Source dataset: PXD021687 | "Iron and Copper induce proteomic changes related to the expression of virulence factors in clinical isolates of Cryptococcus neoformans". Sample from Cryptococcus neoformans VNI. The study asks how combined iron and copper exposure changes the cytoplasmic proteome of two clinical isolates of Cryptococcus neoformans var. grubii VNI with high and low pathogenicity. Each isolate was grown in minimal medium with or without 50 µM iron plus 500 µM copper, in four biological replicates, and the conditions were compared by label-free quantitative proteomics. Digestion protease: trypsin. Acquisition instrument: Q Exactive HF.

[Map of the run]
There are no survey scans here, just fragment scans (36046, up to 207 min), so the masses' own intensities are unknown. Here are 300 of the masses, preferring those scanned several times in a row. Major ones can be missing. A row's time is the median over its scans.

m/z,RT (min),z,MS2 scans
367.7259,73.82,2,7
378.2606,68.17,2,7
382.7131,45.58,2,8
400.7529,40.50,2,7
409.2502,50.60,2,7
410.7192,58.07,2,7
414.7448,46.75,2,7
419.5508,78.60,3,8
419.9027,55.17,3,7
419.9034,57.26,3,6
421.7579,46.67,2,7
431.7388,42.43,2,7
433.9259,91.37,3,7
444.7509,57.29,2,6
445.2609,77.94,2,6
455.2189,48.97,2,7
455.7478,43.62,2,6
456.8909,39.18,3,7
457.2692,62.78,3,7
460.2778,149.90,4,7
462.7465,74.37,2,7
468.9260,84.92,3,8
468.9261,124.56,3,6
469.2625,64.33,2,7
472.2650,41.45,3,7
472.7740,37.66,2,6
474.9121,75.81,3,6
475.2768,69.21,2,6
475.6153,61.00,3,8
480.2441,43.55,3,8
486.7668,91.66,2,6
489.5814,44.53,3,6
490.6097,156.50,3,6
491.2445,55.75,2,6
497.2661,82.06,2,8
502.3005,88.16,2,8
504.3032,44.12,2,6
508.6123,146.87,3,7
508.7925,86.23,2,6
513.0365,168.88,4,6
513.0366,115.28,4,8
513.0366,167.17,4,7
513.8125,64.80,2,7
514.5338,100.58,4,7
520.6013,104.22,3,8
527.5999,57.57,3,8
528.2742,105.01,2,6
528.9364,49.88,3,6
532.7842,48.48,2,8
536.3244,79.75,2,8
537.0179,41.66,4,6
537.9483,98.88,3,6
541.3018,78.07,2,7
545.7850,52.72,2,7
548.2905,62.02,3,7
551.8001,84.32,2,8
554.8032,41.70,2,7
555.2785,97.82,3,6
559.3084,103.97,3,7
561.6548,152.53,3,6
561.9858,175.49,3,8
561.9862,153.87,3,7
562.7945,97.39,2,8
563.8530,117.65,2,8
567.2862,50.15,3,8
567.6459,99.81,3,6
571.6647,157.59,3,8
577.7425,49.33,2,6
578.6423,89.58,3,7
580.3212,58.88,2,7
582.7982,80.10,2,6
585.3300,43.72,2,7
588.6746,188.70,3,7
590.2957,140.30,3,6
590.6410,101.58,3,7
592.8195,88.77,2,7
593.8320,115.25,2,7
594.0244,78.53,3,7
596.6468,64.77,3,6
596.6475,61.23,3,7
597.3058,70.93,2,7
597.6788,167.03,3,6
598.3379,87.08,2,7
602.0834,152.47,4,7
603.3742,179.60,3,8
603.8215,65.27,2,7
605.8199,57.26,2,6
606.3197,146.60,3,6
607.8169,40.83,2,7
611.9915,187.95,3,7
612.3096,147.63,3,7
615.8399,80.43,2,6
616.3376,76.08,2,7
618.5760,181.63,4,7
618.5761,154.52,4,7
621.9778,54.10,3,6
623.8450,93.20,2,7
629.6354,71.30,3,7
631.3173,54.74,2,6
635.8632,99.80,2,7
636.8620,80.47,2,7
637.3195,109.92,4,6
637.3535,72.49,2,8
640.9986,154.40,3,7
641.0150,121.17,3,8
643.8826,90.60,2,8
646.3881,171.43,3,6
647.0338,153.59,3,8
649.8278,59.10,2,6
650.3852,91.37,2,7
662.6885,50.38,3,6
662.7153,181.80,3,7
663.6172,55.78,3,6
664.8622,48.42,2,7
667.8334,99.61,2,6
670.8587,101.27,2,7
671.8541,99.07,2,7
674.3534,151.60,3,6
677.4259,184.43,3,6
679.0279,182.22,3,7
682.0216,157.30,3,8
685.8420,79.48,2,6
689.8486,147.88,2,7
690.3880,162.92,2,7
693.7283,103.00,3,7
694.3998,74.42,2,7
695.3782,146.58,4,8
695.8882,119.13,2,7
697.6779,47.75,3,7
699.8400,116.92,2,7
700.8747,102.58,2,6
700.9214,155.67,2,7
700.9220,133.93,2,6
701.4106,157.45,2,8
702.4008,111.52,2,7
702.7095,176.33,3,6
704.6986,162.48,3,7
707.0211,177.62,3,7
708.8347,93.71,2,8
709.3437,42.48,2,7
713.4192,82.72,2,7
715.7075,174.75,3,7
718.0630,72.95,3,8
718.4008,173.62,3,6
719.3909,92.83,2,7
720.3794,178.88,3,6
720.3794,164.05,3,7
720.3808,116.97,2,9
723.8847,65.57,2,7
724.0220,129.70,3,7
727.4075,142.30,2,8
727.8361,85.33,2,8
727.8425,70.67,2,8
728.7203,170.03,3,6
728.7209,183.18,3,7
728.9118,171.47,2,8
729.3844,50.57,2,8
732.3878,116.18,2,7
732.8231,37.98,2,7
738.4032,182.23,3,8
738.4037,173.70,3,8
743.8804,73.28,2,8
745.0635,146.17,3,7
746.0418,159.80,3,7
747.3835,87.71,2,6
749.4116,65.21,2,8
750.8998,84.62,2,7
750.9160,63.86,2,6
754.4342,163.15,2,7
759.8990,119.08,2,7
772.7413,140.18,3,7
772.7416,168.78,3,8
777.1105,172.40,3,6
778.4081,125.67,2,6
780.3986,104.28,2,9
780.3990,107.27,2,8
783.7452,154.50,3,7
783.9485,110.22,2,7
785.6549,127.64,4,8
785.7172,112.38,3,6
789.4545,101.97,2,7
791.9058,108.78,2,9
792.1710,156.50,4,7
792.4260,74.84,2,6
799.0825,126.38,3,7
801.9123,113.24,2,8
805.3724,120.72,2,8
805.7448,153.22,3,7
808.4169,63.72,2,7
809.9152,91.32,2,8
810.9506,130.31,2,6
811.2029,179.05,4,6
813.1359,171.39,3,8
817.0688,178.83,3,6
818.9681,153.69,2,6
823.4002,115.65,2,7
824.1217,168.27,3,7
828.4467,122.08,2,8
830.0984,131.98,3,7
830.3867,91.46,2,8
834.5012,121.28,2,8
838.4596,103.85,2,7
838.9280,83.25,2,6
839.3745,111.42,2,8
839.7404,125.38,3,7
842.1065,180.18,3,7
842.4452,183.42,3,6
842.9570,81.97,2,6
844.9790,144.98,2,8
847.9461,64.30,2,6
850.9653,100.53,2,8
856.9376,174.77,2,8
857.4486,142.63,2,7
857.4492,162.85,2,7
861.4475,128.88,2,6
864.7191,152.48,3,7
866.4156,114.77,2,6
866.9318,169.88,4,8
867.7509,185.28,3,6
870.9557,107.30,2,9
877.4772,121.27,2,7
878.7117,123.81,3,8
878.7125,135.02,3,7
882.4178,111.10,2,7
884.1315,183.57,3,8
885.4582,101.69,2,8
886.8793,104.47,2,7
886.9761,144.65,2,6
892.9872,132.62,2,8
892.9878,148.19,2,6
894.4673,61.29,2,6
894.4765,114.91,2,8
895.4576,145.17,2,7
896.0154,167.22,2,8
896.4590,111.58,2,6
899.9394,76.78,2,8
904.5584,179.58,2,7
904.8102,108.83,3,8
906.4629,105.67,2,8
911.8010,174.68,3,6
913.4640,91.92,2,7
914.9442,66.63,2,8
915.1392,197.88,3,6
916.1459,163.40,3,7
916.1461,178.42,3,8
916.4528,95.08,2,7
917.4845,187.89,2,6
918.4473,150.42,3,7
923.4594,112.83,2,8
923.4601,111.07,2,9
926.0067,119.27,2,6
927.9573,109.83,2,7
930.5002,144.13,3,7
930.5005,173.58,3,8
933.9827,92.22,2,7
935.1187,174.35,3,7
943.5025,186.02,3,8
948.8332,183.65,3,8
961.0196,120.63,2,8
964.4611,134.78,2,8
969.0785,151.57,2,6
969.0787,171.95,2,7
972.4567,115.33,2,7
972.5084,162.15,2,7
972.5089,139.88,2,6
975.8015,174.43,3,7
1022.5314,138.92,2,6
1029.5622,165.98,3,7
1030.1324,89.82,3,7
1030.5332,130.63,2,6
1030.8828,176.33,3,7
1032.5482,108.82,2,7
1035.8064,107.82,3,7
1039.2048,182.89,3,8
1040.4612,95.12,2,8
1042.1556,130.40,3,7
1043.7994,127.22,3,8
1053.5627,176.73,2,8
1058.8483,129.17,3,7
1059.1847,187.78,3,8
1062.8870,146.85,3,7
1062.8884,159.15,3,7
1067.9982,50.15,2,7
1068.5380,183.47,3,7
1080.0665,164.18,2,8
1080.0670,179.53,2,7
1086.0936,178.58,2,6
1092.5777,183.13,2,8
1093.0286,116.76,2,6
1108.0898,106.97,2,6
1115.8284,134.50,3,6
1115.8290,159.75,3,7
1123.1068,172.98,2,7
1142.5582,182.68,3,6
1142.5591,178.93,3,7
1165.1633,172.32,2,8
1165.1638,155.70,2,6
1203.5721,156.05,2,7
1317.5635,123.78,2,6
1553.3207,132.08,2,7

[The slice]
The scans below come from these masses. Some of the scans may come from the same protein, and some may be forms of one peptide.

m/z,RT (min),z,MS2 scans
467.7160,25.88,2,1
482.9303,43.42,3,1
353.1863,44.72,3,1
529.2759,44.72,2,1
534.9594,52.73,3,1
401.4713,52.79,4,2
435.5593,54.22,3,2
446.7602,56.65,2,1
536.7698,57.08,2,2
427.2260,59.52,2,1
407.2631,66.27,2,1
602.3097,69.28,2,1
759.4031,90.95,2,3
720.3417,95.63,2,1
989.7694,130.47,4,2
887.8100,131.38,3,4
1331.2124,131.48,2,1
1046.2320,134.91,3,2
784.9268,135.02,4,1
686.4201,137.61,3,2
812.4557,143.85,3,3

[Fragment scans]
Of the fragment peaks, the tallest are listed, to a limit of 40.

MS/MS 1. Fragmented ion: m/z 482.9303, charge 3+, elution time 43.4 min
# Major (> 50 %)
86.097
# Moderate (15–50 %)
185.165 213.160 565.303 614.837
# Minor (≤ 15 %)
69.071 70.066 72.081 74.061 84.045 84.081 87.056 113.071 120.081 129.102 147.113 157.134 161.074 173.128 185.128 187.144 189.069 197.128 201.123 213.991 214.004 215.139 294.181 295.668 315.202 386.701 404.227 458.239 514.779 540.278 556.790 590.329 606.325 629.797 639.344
Fragment assignments: -
Suggested sequence: unidentified

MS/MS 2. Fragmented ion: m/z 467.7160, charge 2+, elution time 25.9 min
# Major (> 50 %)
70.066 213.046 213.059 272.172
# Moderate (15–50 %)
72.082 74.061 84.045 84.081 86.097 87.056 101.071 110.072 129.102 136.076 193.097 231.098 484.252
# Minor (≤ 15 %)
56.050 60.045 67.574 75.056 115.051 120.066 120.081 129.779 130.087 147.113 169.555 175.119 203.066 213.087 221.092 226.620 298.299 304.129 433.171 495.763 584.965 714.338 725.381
Fragment assignments: 70.07 P immonium, 74.06 T immonium, 84.05 E-H2O immonium, 136.08 Y immonium, 175.12 y(1), 193.10 a(2), 221.09 b(2), 272.17 y(2), 304.13 b(3)-H2O, 433.17 b(4)-H2O, 484.25 y(4), 714.34 y(6)
Suggested sequence: GYTEPDPR
Reliability: 0.98
Protein: Homoserine dehydrogenase (CNAG_04776, J9VVM7)

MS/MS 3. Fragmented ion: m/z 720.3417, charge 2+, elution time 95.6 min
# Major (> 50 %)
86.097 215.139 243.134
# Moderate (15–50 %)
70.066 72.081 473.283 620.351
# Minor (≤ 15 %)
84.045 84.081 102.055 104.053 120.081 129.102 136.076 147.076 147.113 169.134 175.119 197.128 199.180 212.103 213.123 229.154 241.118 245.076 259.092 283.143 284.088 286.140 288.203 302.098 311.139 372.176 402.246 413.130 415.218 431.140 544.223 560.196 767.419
Fragment assignments: 84.05 E-H2O immonium, 86.10 L/I immonium, 102.06 E immonium, 120.08 F immonium, 175.12 y(1), 215.14 a(2), 243.13 b(2), 245.08 DE internal, 259.09 EE internal, 284.09 EGD-H2O internal, 288.20 y(2), 302.10 EGD internal, 372.18 b(3), 402.25 y(3), 431.14 EEGD internal, 473.28 y(4), 544.22 b(5), 620.35 y(5), 767.42 y(6)
Suggested sequence: LEEGDEFFANLR
Reliability: 0.99
Protein: Homoserine dehydrogenase (CNAG_04776, J9VVM7)

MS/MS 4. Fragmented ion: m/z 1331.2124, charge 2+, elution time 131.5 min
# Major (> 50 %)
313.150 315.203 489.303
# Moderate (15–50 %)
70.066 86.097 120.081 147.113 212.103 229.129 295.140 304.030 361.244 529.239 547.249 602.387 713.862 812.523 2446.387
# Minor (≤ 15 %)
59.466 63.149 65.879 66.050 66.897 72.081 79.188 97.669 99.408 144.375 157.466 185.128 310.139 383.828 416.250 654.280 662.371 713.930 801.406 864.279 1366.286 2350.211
Fragment assignments: 70.07 P immonium, 72.08 V immonium, 86.10 L/I immonium, 120.08 F immonium, 147.11 y(1), 295.14 PNT-H2O internal, 313.15 PNT internal, 361.24 y(3), 489.30 y(4), 529.24 b(5)-H2O, 547.25 b(5), 602.39 y(5), 812.52 y(7)
Suggested sequence: SFPNTPSLAYGESTVGAGLPIIQTLK
Reliability: 0.60
Protein: Homoserine dehydrogenase (CNAG_04776, J9VVM7), if the peptide is right

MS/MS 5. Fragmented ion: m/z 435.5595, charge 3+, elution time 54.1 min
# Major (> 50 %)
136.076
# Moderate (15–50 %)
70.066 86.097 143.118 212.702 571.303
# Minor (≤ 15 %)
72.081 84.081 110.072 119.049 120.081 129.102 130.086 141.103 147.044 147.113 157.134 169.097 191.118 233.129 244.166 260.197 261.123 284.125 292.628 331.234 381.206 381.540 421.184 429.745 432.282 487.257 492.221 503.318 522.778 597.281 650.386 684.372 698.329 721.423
Fragment assignments: 70.07 P immonium, 84.08 K-NH3 immonium, 86.10 L/I immonium, 110.07 H immonium, 120.08 F immonium, 129.10 y(1)-H2O, 130.09 y(1)-NH3, 136.08 Y immonium, 141.10 PA-CO internal, 147.11 y(1), 169.10 PA internal, 233.13 a(2), 260.20 y(2), 261.12 b(2), 284.13 PAD internal, 292.63 b(5) 2+, 331.23 y(3), 381.21 y(11) 3+, 381.54 y(11) 3+ iso1, 421.18 PADH internal, 429.75 y(8) 2+, 432.28 y(4), 487.26 y(9) 2+, 492.22 PADHA internal, 503.32 y(5), 522.78 y(10) 2+, 571.30 y(11) 2+, 650.39 y(6), 721.42 y(7)
Suggested sequence: YPADHAFATALK
Reliability: 0.99
Protein: Homoserine dehydrogenase (CNAG_04776, J9VVM7)

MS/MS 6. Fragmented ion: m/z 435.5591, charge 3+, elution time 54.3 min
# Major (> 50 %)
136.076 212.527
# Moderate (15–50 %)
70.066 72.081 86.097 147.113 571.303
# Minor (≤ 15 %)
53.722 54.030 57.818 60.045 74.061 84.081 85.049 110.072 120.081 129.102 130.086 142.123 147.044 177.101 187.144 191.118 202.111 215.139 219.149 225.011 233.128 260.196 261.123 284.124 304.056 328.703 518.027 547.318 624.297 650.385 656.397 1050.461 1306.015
Same precursor as scan 5 and at about the same time. Recurring here: scan 5's b(2), y(1), y(2), y(6) and y(11) 2+.
Fragment assignments: 70.07 P immonium, 74.06 y(1) 2+, 84.08 K-NH3 immonium, 86.10 L/I immonium, 110.07 H immonium, 120.08 F immonium, 129.10 y(1)-H2O, 130.09 y(1)-NH3, 136.08 Y immonium, 147.11 y(1), 233.13 a(2), 260.20 y(2), 261.12 b(2), 284.12 PAD internal, 571.30 y(11) 2+, 650.39 y(6)
Suggested sequence: YPADHAFATALK
Reliability: 0.90
Protein: Homoserine dehydrogenase (CNAG_04776, J9VVM7)

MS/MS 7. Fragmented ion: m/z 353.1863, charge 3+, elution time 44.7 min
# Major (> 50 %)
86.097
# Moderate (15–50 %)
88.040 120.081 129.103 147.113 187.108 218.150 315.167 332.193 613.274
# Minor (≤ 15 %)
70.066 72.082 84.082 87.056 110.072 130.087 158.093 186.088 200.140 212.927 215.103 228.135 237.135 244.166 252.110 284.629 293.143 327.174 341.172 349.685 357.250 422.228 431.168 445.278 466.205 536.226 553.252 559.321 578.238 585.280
Fragment assignments: 72.08 V immonium, 84.08 K-NH3 immonium, 86.10 L/I immonium, 87.06 N immonium, 88.04 a(1), 110.07 H immonium, 120.08 F immonium, 129.10 y(1)-H2O, 130.09 y(1)-NH3, 147.11 y(1), 158.09 NA-CO internal, 186.09 NA internal, 187.11 a(2), 200.14 y(2)-H2O, 215.10 b(2), 218.15 y(2), 228.14 LN internal, 237.14 VH internal, 252.11 HN internal, 315.17 y(3)-NH3, 332.19 y(3), 422.23 y(7) 2+, 445.28 y(4), 466.21 b(4), 585.28 a(5), 613.27 b(5)
Suggested sequence: DVHNFLNAK
Reliability: 0.99
Protein: Glycerol-3-phosphate dehydrogenase [NAD(+)] (CNAG_00121, J9VD92)

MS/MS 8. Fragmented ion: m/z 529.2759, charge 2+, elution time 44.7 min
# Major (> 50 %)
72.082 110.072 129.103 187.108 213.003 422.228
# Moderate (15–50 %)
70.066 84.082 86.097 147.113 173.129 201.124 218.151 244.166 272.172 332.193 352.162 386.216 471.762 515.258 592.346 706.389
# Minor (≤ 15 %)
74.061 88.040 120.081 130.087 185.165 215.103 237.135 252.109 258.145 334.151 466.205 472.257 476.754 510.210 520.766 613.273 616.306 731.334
Same neutral mass as scan 7, at another charge and at about the same time. Shared peaks include that scan's b(2), b(4), b(5), y(1), y(2), y(3) and y(7) 2+.
Fragment assignments: 72.08 V immonium, 84.08 K-NH3 immonium, 86.10 L/I immonium, 88.04 a(1), 110.07 H immonium, 120.08 F immonium, 129.10 y(1)-H2O, 130.09 y(1)-NH3, 147.11 y(1), 187.11 a(2), 201.12 y(2)-NH3, 215.10 b(2), 218.15 y(2), 237.14 VH internal, 252.11 HN internal, 332.19 y(3), 334.15 b(3)-H2O, 352.16 b(3), 422.23 y(7) 2+, 466.21 b(4), 471.76 y(8) 2+, 520.77 parent-NH3 2+, 592.35 y(5), 613.27 b(5), 706.39 y(6)
Suggested sequence: DVHNFLNAK
Reliability: 0.99
Protein: Glycerol-3-phosphate dehydrogenase [NAD(+)] (CNAG_00121, J9VD92)

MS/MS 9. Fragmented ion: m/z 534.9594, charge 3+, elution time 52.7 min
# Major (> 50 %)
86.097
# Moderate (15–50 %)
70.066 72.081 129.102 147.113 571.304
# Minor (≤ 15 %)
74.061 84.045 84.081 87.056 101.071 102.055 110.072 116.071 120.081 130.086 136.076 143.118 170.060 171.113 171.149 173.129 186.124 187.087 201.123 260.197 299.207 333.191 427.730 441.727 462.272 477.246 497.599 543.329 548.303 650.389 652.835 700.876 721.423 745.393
Compared with scan 5, this peptide measures about 298.20 Da heavier. Shared peaks include scan 5's y(1), y(2), y(6), y(7) and y(11) 2+. Moved by the same mass, divided by the ion's charge: that scan's b(5) 2+ to 441.73 (b(8) 2+ here).
Fragment assignments: 70.07 P immonium, 74.06 y(1) 2+, 84.08 K-NH3 immonium, 86.10 L/I immonium, 110.07 H immonium, 120.08 F immonium, 129.10 y(1)-H2O, 130.09 y(1)-NH3, 136.08 Y immonium, 143.12 a(2), 147.11 y(1), 171.11 b(2), 186.12 GK internal, 260.20 y(2), 299.21 b(3), 441.73 b(8) 2+, 462.27 b(4), 477.25 b(9) 2+, 571.30 y(11) 2+, 650.39 y(6), 652.84 y(12) 2+, 721.42 y(7), 745.39 b(7)
Suggested sequence: LGKYPADHAFATALK
Reliability: 0.99
Protein: Homoserine dehydrogenase (CNAG_04776, J9VVM7)

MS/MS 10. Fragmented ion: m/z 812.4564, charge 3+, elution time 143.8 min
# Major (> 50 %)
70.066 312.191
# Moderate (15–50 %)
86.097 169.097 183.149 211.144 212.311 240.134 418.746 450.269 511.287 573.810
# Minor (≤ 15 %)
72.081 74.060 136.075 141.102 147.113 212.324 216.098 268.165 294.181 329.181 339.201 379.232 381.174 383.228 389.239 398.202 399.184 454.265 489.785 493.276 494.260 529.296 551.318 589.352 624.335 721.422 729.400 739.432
Fragment assignments: 70.07 P immonium, 74.06 y(1) 2+, 86.10 L/I immonium, 141.10 PA-CO internal, 147.11 y(1), 169.10 PA internal, 183.15 LP-CO internal, 211.14 LP internal, 216.10 b(2), 240.13 PAA internal, 294.18 PIT-H2O internal, 312.19 PIT internal, 329.18 b(3), 379.23 PLPA internal, 383.23 APIT internal, 389.24 y(3), 398.20 b(4)-H2O, 399.18 b(4)-NH3, 450.27 PLPAA internal, 511.29 b(5)-H2O, 529.30 b(5), 551.32 PAAPIT internal, 573.81 y(10) 2+, 589.35 y(5), 624.34 y(11) 2+, 721.42 b(7)-H2O, 729.40 y(13) 2+, 739.43 b(7)
Suggested sequence: QSLSLPLPAAPITPANFQSILEK
Reliability: 0.90
Protein: Homoserine dehydrogenase (CNAG_04776, J9VVM7)

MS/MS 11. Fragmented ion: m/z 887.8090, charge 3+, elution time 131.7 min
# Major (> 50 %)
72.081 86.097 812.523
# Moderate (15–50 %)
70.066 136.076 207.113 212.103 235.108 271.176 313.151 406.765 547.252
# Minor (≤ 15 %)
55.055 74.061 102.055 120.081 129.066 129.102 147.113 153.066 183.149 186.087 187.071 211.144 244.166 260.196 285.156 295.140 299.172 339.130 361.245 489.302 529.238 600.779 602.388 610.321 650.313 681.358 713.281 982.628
Fragment assignments: 70.07 P immonium, 72.08 V immonium, 74.06 y(1) 2+, 86.10 L/I immonium, 102.06 E immonium, 120.08 F immonium, 129.07 GA internal, 129.10 y(1)-H2O, 136.08 Y immonium, 147.11 y(1), 183.15 LP-CO internal, 186.09 GAG internal, 187.07 GE internal, 207.11 a(2), 211.14 LP internal, 212.10 PN internal, 235.11 b(2), 260.20 y(2), 285.16 VGAG internal, 295.14 PNT-H2O internal, 299.17 GAGL internal, 313.15 PNT internal, 361.25 y(3), 406.77 y(7) 2+, 489.30 y(4), 529.24 b(5)-H2O, 547.25 b(5), 602.39 y(5), 610.32 PNTPSL internal, 812.52 y(7), 982.63 y(9)
Suggested sequence: SFPNTPSLAYGESTVGAGLPIIQTLK
Reliability: 0.90
Protein: Homoserine dehydrogenase (CNAG_04776, J9VVM7)

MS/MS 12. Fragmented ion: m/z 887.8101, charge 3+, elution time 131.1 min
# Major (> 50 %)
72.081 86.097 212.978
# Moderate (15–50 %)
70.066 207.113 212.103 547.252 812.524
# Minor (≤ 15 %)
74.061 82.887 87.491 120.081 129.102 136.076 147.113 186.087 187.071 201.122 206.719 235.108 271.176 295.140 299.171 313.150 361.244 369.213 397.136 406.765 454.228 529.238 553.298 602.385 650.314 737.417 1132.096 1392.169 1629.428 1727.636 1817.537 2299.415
Same precursor as scan 11. Shared peaks include that scan's b(2), b(5), y(1), y(1) 2+, y(3), y(5), y(7) and y(7) 2+.
Fragment assignments: 70.07 P immonium, 72.08 V immonium, 74.06 y(1) 2+, 86.10 L/I immonium, 120.08 F immonium, 129.10 y(1)-H2O, 136.08 Y immonium, 147.11 y(1), 186.09 GAG internal, 187.07 GE internal, 201.12 SL internal, 207.11 a(2), 212.10 PN internal, 235.11 b(2), 295.14 PNT-H2O internal, 299.17 GAGL internal, 313.15 PNT internal, 361.24 y(3), 369.21 PSLA internal, 406.77 y(7) 2+, 529.24 b(5)-H2O, 547.25 b(5), 602.39 y(5), 812.52 y(7)
Suggested sequence: SFPNTPSLAYGESTVGAGLPIIQTLK
Reliability: 0.60
Protein: Homoserine dehydrogenase (CNAG_04776, J9VVM7), if the peptide is right

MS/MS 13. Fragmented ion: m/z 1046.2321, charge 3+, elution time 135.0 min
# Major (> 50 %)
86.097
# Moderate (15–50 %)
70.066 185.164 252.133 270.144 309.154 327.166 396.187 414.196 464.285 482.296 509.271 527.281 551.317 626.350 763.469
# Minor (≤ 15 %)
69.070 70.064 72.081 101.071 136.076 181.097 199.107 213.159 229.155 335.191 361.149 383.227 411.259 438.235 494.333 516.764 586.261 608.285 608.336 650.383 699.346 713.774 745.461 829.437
Fragment assignments: 70.07 P immonium, 72.08 V immonium, 86.10 L/I immonium, 101.07 Q immonium, 136.08 Y immonium, 181.10 PT-H2O internal, 185.16 a(2), 199.11 PT internal, 213.16 b(2), 252.13 PTA-H2O internal, 270.14 PTA internal, 309.15 PTQ-H2O internal, 327.17 PTQ internal, 335.19 y(3), 411.26 b(4), 414.20 PTQS internal, 438.24 PTAPA internal, 464.29 b(5)-H2O, 482.30 b(5), 516.76 y(10) 2+, 527.28 PTQSL internal, 551.32 PTAPAL internal, 608.29 y(6), 626.35 PTQSLV internal, 650.38 b(7), 745.46 b(8)-H2O, 763.47 b(8), 829.44 y(16) 2+
Suggested sequence: LVPTAPALPQGYASIPTQSLVPDVLSDASTK
Reliability: 0.90
Protein: Homoserine dehydrogenase (CNAG_04776, J9VVM7)

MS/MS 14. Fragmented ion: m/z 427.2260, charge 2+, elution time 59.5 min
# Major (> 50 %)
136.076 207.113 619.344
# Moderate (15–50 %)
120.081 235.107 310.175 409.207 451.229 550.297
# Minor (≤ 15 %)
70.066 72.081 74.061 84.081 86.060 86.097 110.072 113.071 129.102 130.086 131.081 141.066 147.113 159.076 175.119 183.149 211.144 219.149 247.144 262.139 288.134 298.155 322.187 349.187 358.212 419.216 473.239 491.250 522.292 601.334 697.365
Fragment assignments: 70.07 P immonium, 84.08 K-NH3 immonium, 86.10 L/I immonium, 120.08 F immonium, 129.10 y(1)-H2O, 130.09 y(1)-NH3, 136.08 Y immonium, 147.11 y(1), 183.15 PL-CO internal, 207.11 a(2), 211.14 PL internal, 235.11 b(2), 262.14 y(2), 310.18 y(5) 2+, 358.21 PLF internal, 409.21 y(3), 473.24 PLFD internal, 522.29 y(4), 601.33 y(5)-H2O, 619.34 y(5)
Suggested sequence: AYPLFDK
Reliability: 0.99
Protein: Glycerol-3-phosphate dehydrogenase [NAD(+)] (CNAG_00121, J9VD92)

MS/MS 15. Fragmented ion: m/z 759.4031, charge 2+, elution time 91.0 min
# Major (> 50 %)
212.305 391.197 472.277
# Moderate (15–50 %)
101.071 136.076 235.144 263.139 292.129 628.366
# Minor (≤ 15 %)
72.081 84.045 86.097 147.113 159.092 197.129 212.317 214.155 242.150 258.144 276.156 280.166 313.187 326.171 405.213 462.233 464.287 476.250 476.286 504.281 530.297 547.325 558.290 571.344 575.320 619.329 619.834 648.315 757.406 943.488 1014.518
Fragment assignments: 72.08 V immonium, 84.05 E-H2O immonium, 86.10 L/I immonium, 101.07 Q immonium, 136.08 Y immonium, 147.11 y(1), 159.09 W immonium, 197.13 VP internal, 214.16 QI-CO internal, 235.14 a(2), 242.15 QI internal, 258.14 y(2)-H2O, 263.14 b(2), 276.16 y(2), 292.13 YQ internal, 313.19 QIA internal, 326.17 PVE internal, 391.20 b(3), 405.21 YQI internal, 472.28 y(4), 476.25 YQIA internal, 476.29 a(4), 504.28 b(4), 547.33 a(5), 558.29 b(5)-NH3, 571.34 y(5), 575.32 b(5), 619.33 y(11)-H2O 2+, 619.83 y(11)-H2O 2+ iso1, 628.37 y(6), 757.41 y(7), 943.49 y(8), 1014.52 y(9)
Suggested sequence: VYQIAWEGVPVEK
Reliability: 0.99
Protein: Glycerol-3-phosphate dehydrogenase [NAD(+)] (CNAG_00121, J9VD92)

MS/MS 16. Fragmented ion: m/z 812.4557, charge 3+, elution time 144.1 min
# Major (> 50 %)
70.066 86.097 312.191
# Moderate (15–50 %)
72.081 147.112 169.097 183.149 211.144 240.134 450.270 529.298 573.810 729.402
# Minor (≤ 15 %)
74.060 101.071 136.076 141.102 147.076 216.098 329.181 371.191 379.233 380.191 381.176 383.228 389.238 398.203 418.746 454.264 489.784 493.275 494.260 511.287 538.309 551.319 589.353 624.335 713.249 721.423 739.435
Same precursor as scan 10 and at about the same time. Shared peaks include that scan's b(7), y(1), y(1) 2+, y(3), y(5), y(10) 2+, y(11) 2+ and y(13) 2+.
Fragment assignments: 70.07 P immonium, 74.06 y(1) 2+, 86.10 L/I immonium, 101.07 a(1), 141.10 PA-CO internal, 147.11 y(1), 169.10 PA internal, 183.15 LP-CO internal, 211.14 LP internal, 216.10 b(2), 240.13 PAA internal, 312.19 PIT internal, 329.18 b(3), 379.23 PLPA internal, 383.23 APIT internal, 389.24 y(3), 398.20 b(4)-H2O, 450.27 PLPAA internal, 511.29 b(5)-H2O, 529.30 b(5), 551.32 PAAPIT internal, 573.81 y(10) 2+, 589.35 y(5), 624.34 y(11) 2+, 721.42 b(7)-H2O, 729.40 y(13) 2+, 739.44 b(7)
Suggested sequence: QSLSLPLPAAPITPANFQSILEK
Reliability: 0.90
Protein: Homoserine dehydrogenase (CNAG_04776, J9VVM7)

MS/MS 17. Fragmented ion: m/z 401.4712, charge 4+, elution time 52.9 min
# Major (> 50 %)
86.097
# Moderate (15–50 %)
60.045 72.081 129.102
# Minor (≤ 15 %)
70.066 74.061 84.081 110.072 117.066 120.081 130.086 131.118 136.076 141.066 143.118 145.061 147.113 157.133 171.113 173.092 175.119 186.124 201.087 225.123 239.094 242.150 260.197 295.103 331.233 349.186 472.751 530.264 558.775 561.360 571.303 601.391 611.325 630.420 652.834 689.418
Same neutral mass as scan 9, in a different charge state and at about the same time. The peaks in common include that scan's b(2), y(1), y(1) 2+, y(2), y(11) 2+ and y(12) 2+.
Fragment assignments: 70.07 P immonium, 74.06 y(1) 2+, 84.08 K-NH3 immonium, 86.10 L/I immonium, 110.07 H immonium, 120.08 F immonium, 129.10 y(1)-H2O, 130.09 y(1)-NH3, 136.08 Y immonium, 143.12 a(2), 147.11 y(1), 171.11 b(2), 173.09 AT internal, 186.12 GK internal, 260.20 y(2), 331.23 y(3), 349.19 GKY internal, 571.30 y(11) 2+, 652.83 y(12) 2+
Suggested sequence: LGKYPADHAFATALK
Reliability: 0.90
Protein: Homoserine dehydrogenase (CNAG_04776, J9VVM7)

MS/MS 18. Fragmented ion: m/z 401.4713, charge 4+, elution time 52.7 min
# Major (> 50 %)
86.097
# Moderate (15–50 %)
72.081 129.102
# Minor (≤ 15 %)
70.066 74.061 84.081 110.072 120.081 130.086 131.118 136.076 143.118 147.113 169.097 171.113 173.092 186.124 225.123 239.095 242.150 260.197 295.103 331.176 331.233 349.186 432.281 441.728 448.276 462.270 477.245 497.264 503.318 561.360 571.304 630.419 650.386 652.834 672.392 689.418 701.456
The same neutral mass as scan 9, in a different charge state and at about the same time. Shared peaks include scan 9's b(8) 2+, b(9) 2+, y(1), y(1) 2+, y(2), y(6), y(11) 2+ and y(12) 2+.
Fragment assignments: 70.07 P immonium, 74.06 y(1) 2+, 84.08 K-NH3 immonium, 86.10 L/I immonium, 110.07 H immonium, 120.08 F immonium, 129.10 y(1)-H2O, 130.09 y(1)-NH3, 136.08 Y immonium, 143.12 a(2), 147.11 y(1), 169.10 PA internal, 171.11 b(2), 173.09 AT internal, 186.12 GK internal, 260.20 y(2), 331.23 y(3), 349.19 GKY internal, 432.28 y(4), 441.73 b(8) 2+, 462.27 b(4), 477.25 b(9) 2+, 497.26 y(14) 3+, 503.32 y(5), 571.30 y(11) 2+, 650.39 y(6), 652.83 y(12) 2+
Suggested sequence: LGKYPADHAFATALK
Reliability: 0.99
Protein: Homoserine dehydrogenase (CNAG_04776, J9VVM7)

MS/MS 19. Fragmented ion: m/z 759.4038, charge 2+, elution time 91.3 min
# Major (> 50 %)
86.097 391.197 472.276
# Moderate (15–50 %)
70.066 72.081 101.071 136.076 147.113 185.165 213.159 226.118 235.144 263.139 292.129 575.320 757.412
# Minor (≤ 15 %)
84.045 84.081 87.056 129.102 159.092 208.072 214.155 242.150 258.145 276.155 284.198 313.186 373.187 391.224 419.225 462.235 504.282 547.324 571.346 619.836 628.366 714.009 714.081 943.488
Same precursor as scan 15 and at about the same time. Recurring here: scan 15's b(5), y(1), y(2), y(4), y(5), y(6), y(7) and y(8).
Fragment assignments: 70.07 P immonium, 72.08 V immonium, 84.05 E-H2O immonium, 84.08 K-NH3 immonium, 86.10 L/I immonium, 101.07 Q immonium, 129.10 y(1)-H2O, 136.08 Y immonium, 147.11 y(1), 159.09 W immonium, 214.16 QI-CO internal, 235.14 a(2), 242.15 QI internal, 258.15 y(2)-H2O, 263.14 b(2), 276.16 y(2), 292.13 YQ internal, 313.19 QIA internal, 373.19 b(3)-H2O, 391.20 b(3), 472.28 y(4), 504.28 b(4), 547.32 a(5), 571.35 y(5), 575.32 b(5), 628.37 y(6), 757.41 y(7), 943.49 y(8)
Suggested sequence: VYQIAWEGVPVEK
Reliability: 0.99
Protein: Glycerol-3-phosphate dehydrogenase [NAD(+)] (CNAG_00121, J9VD92)

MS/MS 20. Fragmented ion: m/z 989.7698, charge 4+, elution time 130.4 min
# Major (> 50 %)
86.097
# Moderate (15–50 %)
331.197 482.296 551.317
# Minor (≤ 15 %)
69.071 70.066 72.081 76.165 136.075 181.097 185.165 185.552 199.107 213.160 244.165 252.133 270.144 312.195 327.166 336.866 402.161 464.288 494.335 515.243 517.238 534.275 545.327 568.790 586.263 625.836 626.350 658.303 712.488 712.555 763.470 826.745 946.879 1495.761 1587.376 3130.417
Compared with scan 13, this peptide measures about 819.38 Da heavier. Recurring here: scan 13's b(2), b(5) and b(8).
Fragment assignments: 70.07 P immonium, 72.08 V immonium, 86.10 L/I immonium, 136.08 Y immonium, 181.10 PT-H2O internal, 185.17 a(2), 199.11 PT internal, 213.16 b(2), 252.13 PTA-H2O internal, 270.14 PTA internal, 327.17 PTQ internal, 464.29 b(5)-H2O, 482.30 b(5), 517.24 PQGYA internal, 534.28 y(8) 2+, 551.32 PTAPAL internal, 568.79 y(9)-H2O 2+, 626.35 PTQSLV internal, 763.47 b(8)
Suggested sequence: LVPTAPALPQGYASIPTQSLVPDVLSDASTKEEYLER
Reliability: 0.60
Protein: Homoserine dehydrogenase (CNAG_04776, J9VVM7), if the peptide is right

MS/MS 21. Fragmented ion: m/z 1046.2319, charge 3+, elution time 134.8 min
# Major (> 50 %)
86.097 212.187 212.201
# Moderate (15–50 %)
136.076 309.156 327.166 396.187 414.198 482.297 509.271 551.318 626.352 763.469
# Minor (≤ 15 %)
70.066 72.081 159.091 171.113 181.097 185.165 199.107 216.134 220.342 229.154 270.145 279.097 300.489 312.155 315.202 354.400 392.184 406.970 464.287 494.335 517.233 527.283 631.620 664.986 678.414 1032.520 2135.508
Fragment assignments: 70.07 P immonium, 72.08 V immonium, 86.10 L/I immonium, 136.08 Y immonium, 185.17 a(2), 270.15 PTA internal, 309.16 PTQ-H2O internal, 312.16 VPD internal, 327.17 PTQ internal, 414.20 PTQS internal, 464.29 b(5)-H2O, 482.30 b(5), 527.28 PTQSL internal, 551.32 PTAPAL internal, 626.35 PTQSLV internal, 763.47 b(8), 1032.52 y(10)
Suggested sequence: LVPTAPALPQGYASIPTQSLVPDVLSDASTK
Reliability: 0.60
Protein: Homoserine dehydrogenase (CNAG_04776, J9VVM7), if the peptide is right

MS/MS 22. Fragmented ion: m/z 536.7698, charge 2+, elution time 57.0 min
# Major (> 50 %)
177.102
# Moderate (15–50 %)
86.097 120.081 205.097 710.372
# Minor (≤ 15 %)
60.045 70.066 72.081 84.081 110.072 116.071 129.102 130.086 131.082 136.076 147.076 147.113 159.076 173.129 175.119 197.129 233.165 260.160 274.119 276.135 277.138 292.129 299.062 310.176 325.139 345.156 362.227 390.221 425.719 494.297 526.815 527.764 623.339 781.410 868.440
Fragment assignments: 60.05 S immonium, 84.08 K-NH3 immonium, 86.10 L/I immonium, 120.08 F immonium, 129.10 y(1)-H2O, 130.09 y(1)-NH3, 131.08 SA-CO internal, 136.08 Y immonium, 147.11 y(1), 159.08 SA internal, 177.10 a(2), 205.10 b(2), 274.12 b(3)-H2O, 292.13 b(3), 310.18 y(2), 345.16 b(4)-H2O, 425.72 y(8)-H2O 2+, 494.30 y(4), 527.76 parent-H2O 2+, 623.34 y(5), 710.37 y(6), 781.41 y(7), 868.44 y(8)
Suggested sequence: GFSASEALYK
Reliability: 0.99
Protein: Homoserine dehydrogenase (CNAG_04776, J9VVM7)

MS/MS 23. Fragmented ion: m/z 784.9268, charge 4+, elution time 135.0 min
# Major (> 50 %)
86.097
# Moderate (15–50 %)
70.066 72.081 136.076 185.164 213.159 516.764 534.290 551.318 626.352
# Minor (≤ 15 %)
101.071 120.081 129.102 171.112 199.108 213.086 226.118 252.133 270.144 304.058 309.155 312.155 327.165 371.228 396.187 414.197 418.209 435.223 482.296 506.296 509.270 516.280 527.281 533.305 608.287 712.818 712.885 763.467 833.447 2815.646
Same neutral mass as scan 13, at another charge and at about the same time. The peaks in common include that scan's b(2), b(5), b(8), y(6) and y(10) 2+.
Fragment assignments: 70.07 P immonium, 72.08 V immonium, 86.10 L/I immonium, 101.07 Q immonium, 129.10 y(1)-H2O, 136.08 Y immonium, 171.11 PT-CO internal, 185.16 a(2), 199.11 PT internal, 213.09 PD internal, 213.16 b(2), 226.12 PQ internal, 252.13 PTA-H2O internal, 270.14 PTA internal, 309.16 PTQ-H2O internal, 312.16 VPD internal, 327.17 PTQ internal, 414.20 PTQS internal, 435.22 YASI internal, 482.30 b(5), 516.76 y(10) 2+, 527.28 PTQSL internal, 551.32 PTAPAL internal, 608.29 y(6), 626.35 PTQSLV internal, 763.47 b(8)
Suggested sequence: LVPTAPALPQGYASIPTQSLVPDVLSDASTK
Reliability: 0.60
Protein: Homoserine dehydrogenase (CNAG_04776, J9VVM7), if the peptide is right

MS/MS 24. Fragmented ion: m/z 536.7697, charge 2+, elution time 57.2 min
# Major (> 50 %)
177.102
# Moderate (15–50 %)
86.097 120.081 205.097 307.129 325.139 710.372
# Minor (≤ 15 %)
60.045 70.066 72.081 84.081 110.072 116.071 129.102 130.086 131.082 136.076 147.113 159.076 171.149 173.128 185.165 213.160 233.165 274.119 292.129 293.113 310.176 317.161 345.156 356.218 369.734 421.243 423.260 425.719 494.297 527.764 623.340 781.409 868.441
Same precursor as scan 22 and at about the same time. The peaks in common include scan 22's b(3), y(1), y(2), y(4), y(5), y(6), y(7) and y(8).
Fragment assignments: 60.05 S immonium, 84.08 K-NH3 immonium, 86.10 L/I immonium, 120.08 F immonium, 129.10 y(1)-H2O, 130.09 y(1)-NH3, 131.08 SA-CO internal, 136.08 Y immonium, 147.11 y(1), 159.08 SA internal, 177.10 a(2), 205.10 b(2), 274.12 b(3)-H2O, 292.13 b(3), 310.18 y(2), 345.16 b(4)-H2O, 423.26 y(3), 425.72 y(8)-H2O 2+, 494.30 y(4), 527.76 parent-H2O 2+, 623.34 y(5), 710.37 y(6), 781.41 y(7), 868.44 y(8)
Suggested sequence: GFSASEALYK
Reliability: 0.99
Protein: Homoserine dehydrogenase (CNAG_04776, J9VVM7)

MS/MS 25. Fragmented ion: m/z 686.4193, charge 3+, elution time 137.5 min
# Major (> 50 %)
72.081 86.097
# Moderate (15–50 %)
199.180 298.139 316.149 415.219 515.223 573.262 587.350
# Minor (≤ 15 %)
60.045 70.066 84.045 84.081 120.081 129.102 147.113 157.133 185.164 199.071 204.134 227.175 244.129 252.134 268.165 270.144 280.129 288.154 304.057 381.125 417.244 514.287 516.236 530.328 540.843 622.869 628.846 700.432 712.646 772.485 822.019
Fragment assignments: 60.05 S immonium, 70.07 P immonium, 72.08 V immonium, 84.08 K-NH3 immonium, 86.10 L/I immonium, 129.10 y(1)-H2O, 147.11 y(1), 199.07 b(2)-H2O, 199.18 LL-CO internal, 204.13 y(2), 227.18 LL internal, 268.17 PVA internal, 288.15 a(3), 298.14 b(3)-H2O, 316.15 b(3), 415.22 b(4), 417.24 y(5), 514.29 b(5), 530.33 y(6), 540.84 y(12) 2+, 587.35 y(7), 622.87 b(12) 2+, 700.43 y(8), 772.49 y(16) 2+, 822.02 y(17) 2+
Suggested sequence: [+42.0106]-SSVVVPRPIPVALLGLGGVGK
Reliability: 0.99
Protein: Homoserine dehydrogenase (CNAG_04776, J9VVM7)

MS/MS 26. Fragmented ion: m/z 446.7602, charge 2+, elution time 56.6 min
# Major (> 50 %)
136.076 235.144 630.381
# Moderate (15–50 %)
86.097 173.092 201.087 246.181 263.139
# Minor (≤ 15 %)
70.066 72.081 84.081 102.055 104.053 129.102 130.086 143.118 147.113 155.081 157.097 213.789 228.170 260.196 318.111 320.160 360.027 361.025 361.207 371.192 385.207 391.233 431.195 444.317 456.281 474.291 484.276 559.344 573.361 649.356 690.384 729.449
Fragment assignments: 72.08 V immonium, 84.08 K-NH3 immonium, 86.10 L/I immonium, 129.10 y(1)-H2O, 130.09 y(1)-NH3, 136.08 Y immonium, 147.11 y(1), 157.10 VG internal, 228.17 y(2)-H2O, 235.14 a(2), 246.18 y(2), 263.14 b(2), 320.16 b(3), 361.21 y(3), 385.21 GVID internal, 456.28 y(4)-H2O, 474.29 y(4), 573.36 y(5), 630.38 y(6), 729.45 y(7)
Suggested sequence: YVGVIDVK
Reliability: 0.99
Protein: Homoserine dehydrogenase (CNAG_04776, J9VVM7)

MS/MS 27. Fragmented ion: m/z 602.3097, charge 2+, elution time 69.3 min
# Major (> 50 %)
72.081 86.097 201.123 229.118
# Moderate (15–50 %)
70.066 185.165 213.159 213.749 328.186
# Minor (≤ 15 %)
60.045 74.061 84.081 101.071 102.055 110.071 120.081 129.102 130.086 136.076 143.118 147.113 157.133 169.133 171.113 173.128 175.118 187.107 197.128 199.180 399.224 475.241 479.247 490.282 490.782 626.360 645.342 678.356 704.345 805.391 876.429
Fragment assignments: 72.08 V immonium, 74.06 T immonium, 84.08 K-NH3 immonium, 86.10 L/I immonium, 102.06 E immonium, 129.10 y(1)-H2O, 130.09 y(1)-NH3, 143.12 VA-CO internal, 147.11 y(1), 171.11 VA internal, 185.17 LV-CO internal, 201.12 a(2), 213.16 LV internal, 229.12 b(2), 328.19 b(3), 399.22 b(4), 479.25 y(9)-H2O 2+, 704.35 y(6), 805.39 y(7), 876.43 y(8)
Suggested sequence: DLVATGDEIE[+14.0157]K
Reliability: 0.40
Other candidates: DLVATGDE[+14.0157]IEK (prob. 0.40)
The site of the modification is ambiguous.
Protein: Homoserine dehydrogenase (CNAG_04776, J9VVM7)

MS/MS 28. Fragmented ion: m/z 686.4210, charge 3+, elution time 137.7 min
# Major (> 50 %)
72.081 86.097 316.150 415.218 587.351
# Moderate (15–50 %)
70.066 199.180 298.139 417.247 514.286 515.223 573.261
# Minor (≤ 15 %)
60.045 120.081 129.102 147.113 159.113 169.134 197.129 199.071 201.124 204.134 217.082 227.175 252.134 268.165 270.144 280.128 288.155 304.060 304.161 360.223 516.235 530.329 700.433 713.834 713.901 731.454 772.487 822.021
The same precursor as scan 25 and at about the same time. The peaks in common include that scan's y(1), y(2), y(5), y(6), y(7), y(8), y(16) 2+ and y(17) 2+.
Fragment assignments: 60.05 S immonium, 70.07 P immonium, 72.08 V immonium, 86.10 L/I immonium, 129.10 y(1)-H2O, 147.11 y(1), 169.13 VP-CO internal, 197.13 VP internal, 199.07 b(2)-H2O, 199.18 LL-CO internal, 204.13 y(2), 217.08 b(2), 227.18 LL internal, 268.17 PVA internal, 288.16 a(3), 298.14 b(3)-H2O, 316.15 b(3), 360.22 y(4), 415.22 b(4), 417.25 y(5), 514.29 b(5), 530.33 y(6), 587.35 y(7), 700.43 y(8), 772.49 y(16) 2+, 822.02 y(17) 2+
Suggested sequence: [+42.0106]-SSVVVPRPIPVALLGLGGVGK
Reliability: 0.99
Protein: Homoserine dehydrogenase (CNAG_04776, J9VVM7)

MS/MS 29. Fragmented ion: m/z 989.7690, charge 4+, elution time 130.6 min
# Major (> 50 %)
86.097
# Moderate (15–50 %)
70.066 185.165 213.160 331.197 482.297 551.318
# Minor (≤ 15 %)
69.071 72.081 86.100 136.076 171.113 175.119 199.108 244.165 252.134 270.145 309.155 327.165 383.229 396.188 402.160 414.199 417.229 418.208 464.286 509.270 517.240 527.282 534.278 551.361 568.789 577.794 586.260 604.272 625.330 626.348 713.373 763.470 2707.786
Relative to scan 13, the neutral mass is about 819.37 Da heavier. Recurring here: scan 13's b(2), b(5) and b(8).
Fragment assignments: 70.07 P immonium, 72.08 V immonium, 86.10 L/I immonium, 136.08 Y immonium, 171.11 PT-CO internal, 175.12 y(1), 185.17 a(2), 199.11 PT internal, 213.16 b(2), 252.13 PTA-H2O internal, 270.15 PTA internal, 309.16 PTQ-H2O internal, 327.17 PTQ internal, 414.20 PTQS internal, 464.29 b(5)-H2O, 482.30 b(5), 517.24 PQGYA internal, 527.28 PTQSL internal, 534.28 y(8) 2+, 551.32 PTAPAL internal, 568.79 y(9)-H2O 2+, 577.79 y(9) 2+, 604.27 PQGYAS internal, 626.35 PTQSLV internal, 763.47 b(8)
Suggested sequence: LVPTAPALPQGYASIPTQSLVPDVLSDASTKEEYLER
Reliability: 0.60
Protein: Homoserine dehydrogenase (CNAG_04776, J9VVM7), if the peptide is right

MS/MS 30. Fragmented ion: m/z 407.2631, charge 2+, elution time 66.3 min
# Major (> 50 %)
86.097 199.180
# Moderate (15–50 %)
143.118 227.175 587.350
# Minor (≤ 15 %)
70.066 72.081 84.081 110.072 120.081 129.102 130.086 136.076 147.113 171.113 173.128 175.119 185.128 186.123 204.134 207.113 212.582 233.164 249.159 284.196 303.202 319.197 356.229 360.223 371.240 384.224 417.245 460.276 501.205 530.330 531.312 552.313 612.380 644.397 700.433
Relative to scan 25, this peptide measures about 1243.72 Da lighter. The peaks in common include scan 25's y(1), y(2), y(5), y(6), y(7) and y(8).
Fragment assignments: 72.08 V immonium, 84.08 K-NH3 immonium, 86.10 L/I immonium, 129.10 y(1)-H2O, 130.09 y(1)-NH3, 143.12 LG-CO internal, 147.11 y(1), 171.11 LG internal, 186.12 y(2)-H2O, 199.18 a(2), 204.13 y(2), 227.18 b(2), 284.20 b(3), 303.20 y(3), 360.22 y(4), 417.25 y(5), 530.33 y(6), 587.35 y(7), 700.43 y(8)
Suggested sequence: LLGLGGVGK
Reliability: 0.99
Protein: Homoserine dehydrogenase (CNAG_04776, J9VVM7)

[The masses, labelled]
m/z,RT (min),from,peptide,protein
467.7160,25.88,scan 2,GYTEPDPR,Homoserine dehydrogenase (J9VVM7)
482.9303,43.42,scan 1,unassigned,-
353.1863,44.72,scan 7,DVHNFLNAK,Glycerol-3-phosphate dehydrogenase [NAD(+)] (J9VD92)
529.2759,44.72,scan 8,DVHNFLNAK,Glycerol-3-phosphate dehydrogenase [NAD(+)] (J9VD92)
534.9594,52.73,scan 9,LGKYPADHAFATALK,Homoserine dehydrogenase (J9VVM7)
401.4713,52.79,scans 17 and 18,LGKYPADHAFATALK,Homoserine dehydrogenase (J9VVM7)
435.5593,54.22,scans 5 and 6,YPADHAFATALK,Homoserine dehydrogenase (J9VVM7)
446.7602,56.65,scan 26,YVGVIDVK,Homoserine dehydrogenase (J9VVM7)
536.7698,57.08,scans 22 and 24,GFSASEALYK,Homoserine dehydrogenase (J9VVM7)
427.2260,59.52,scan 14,AYPLFDK,Glycerol-3-phosphate dehydrogenase [NAD(+)] (J9VD92)
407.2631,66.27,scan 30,LLGLGGVGK,Homoserine dehydrogenase (J9VVM7)
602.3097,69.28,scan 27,DLVATGDEIE[+14.0157]K (site uncertain),Homoserine dehydrogenase (J9VVM7)
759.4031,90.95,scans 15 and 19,VYQIAWEGVPVEK,Glycerol-3-phosphate dehydrogenase [NAD(+)] (J9VD92)
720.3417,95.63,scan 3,LEEGDEFFANLR,Homoserine dehydrogenase (J9VVM7)
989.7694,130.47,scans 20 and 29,LVPTAPALPQGYASIPTQSLVPDVLSDASTKEEYLER (uncertain),"Homoserine dehydrogenase (J9VVM7), if the peptide is right"
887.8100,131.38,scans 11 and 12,SFPNTPSLAYGESTVGAGLPIIQTLK,Homoserine dehydrogenase (J9VVM7)
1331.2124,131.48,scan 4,SFPNTPSLAYGESTVGAGLPIIQTLK (uncertain),"Homoserine dehydrogenase (J9VVM7), if the peptide is right"
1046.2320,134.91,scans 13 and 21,LVPTAPALPQGYASIPTQSLVPDVLSDASTK,Homoserine dehydrogenase (J9VVM7)
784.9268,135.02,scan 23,LVPTAPALPQGYASIPTQSLVPDVLSDASTK (uncertain),"Homoserine dehydrogenase (J9VVM7), if the peptide is right"
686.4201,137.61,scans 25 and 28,[+42.0106]-SSVVVPRPIPVALLGLGGVGK,Homoserine dehydrogenase (J9VVM7)
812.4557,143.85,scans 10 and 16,QSLSLPLPAAPITPANFQSILEK,Homoserine dehydrogenase (J9VVM7)

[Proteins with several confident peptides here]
- Scans 2, 3, 5, 6, 9, 10, 11, 13, 16, 17, 18, 22, 24, 25, 26, 27, 28 and 30: 12 peptides of Homoserine dehydrogenase (CNAG_04776, J9VVM7). These scans cover residues 2-22, 47-69, 123-132, 138-174, 211-218, 236-266, 273-284, 296-303 and 311-325 of its 375 residues. Scans 4, 12, 20, 21, 23 and 29 may belong here too.
- Scans 7, 8, 14, 15 and 19: 3 peptides of Glycerol-3-phosphate dehydrogenase [NAD(+)] (CNAG_00121, J9VD92). These scans cover residues 307-315 and 320-339 of its 344 residues.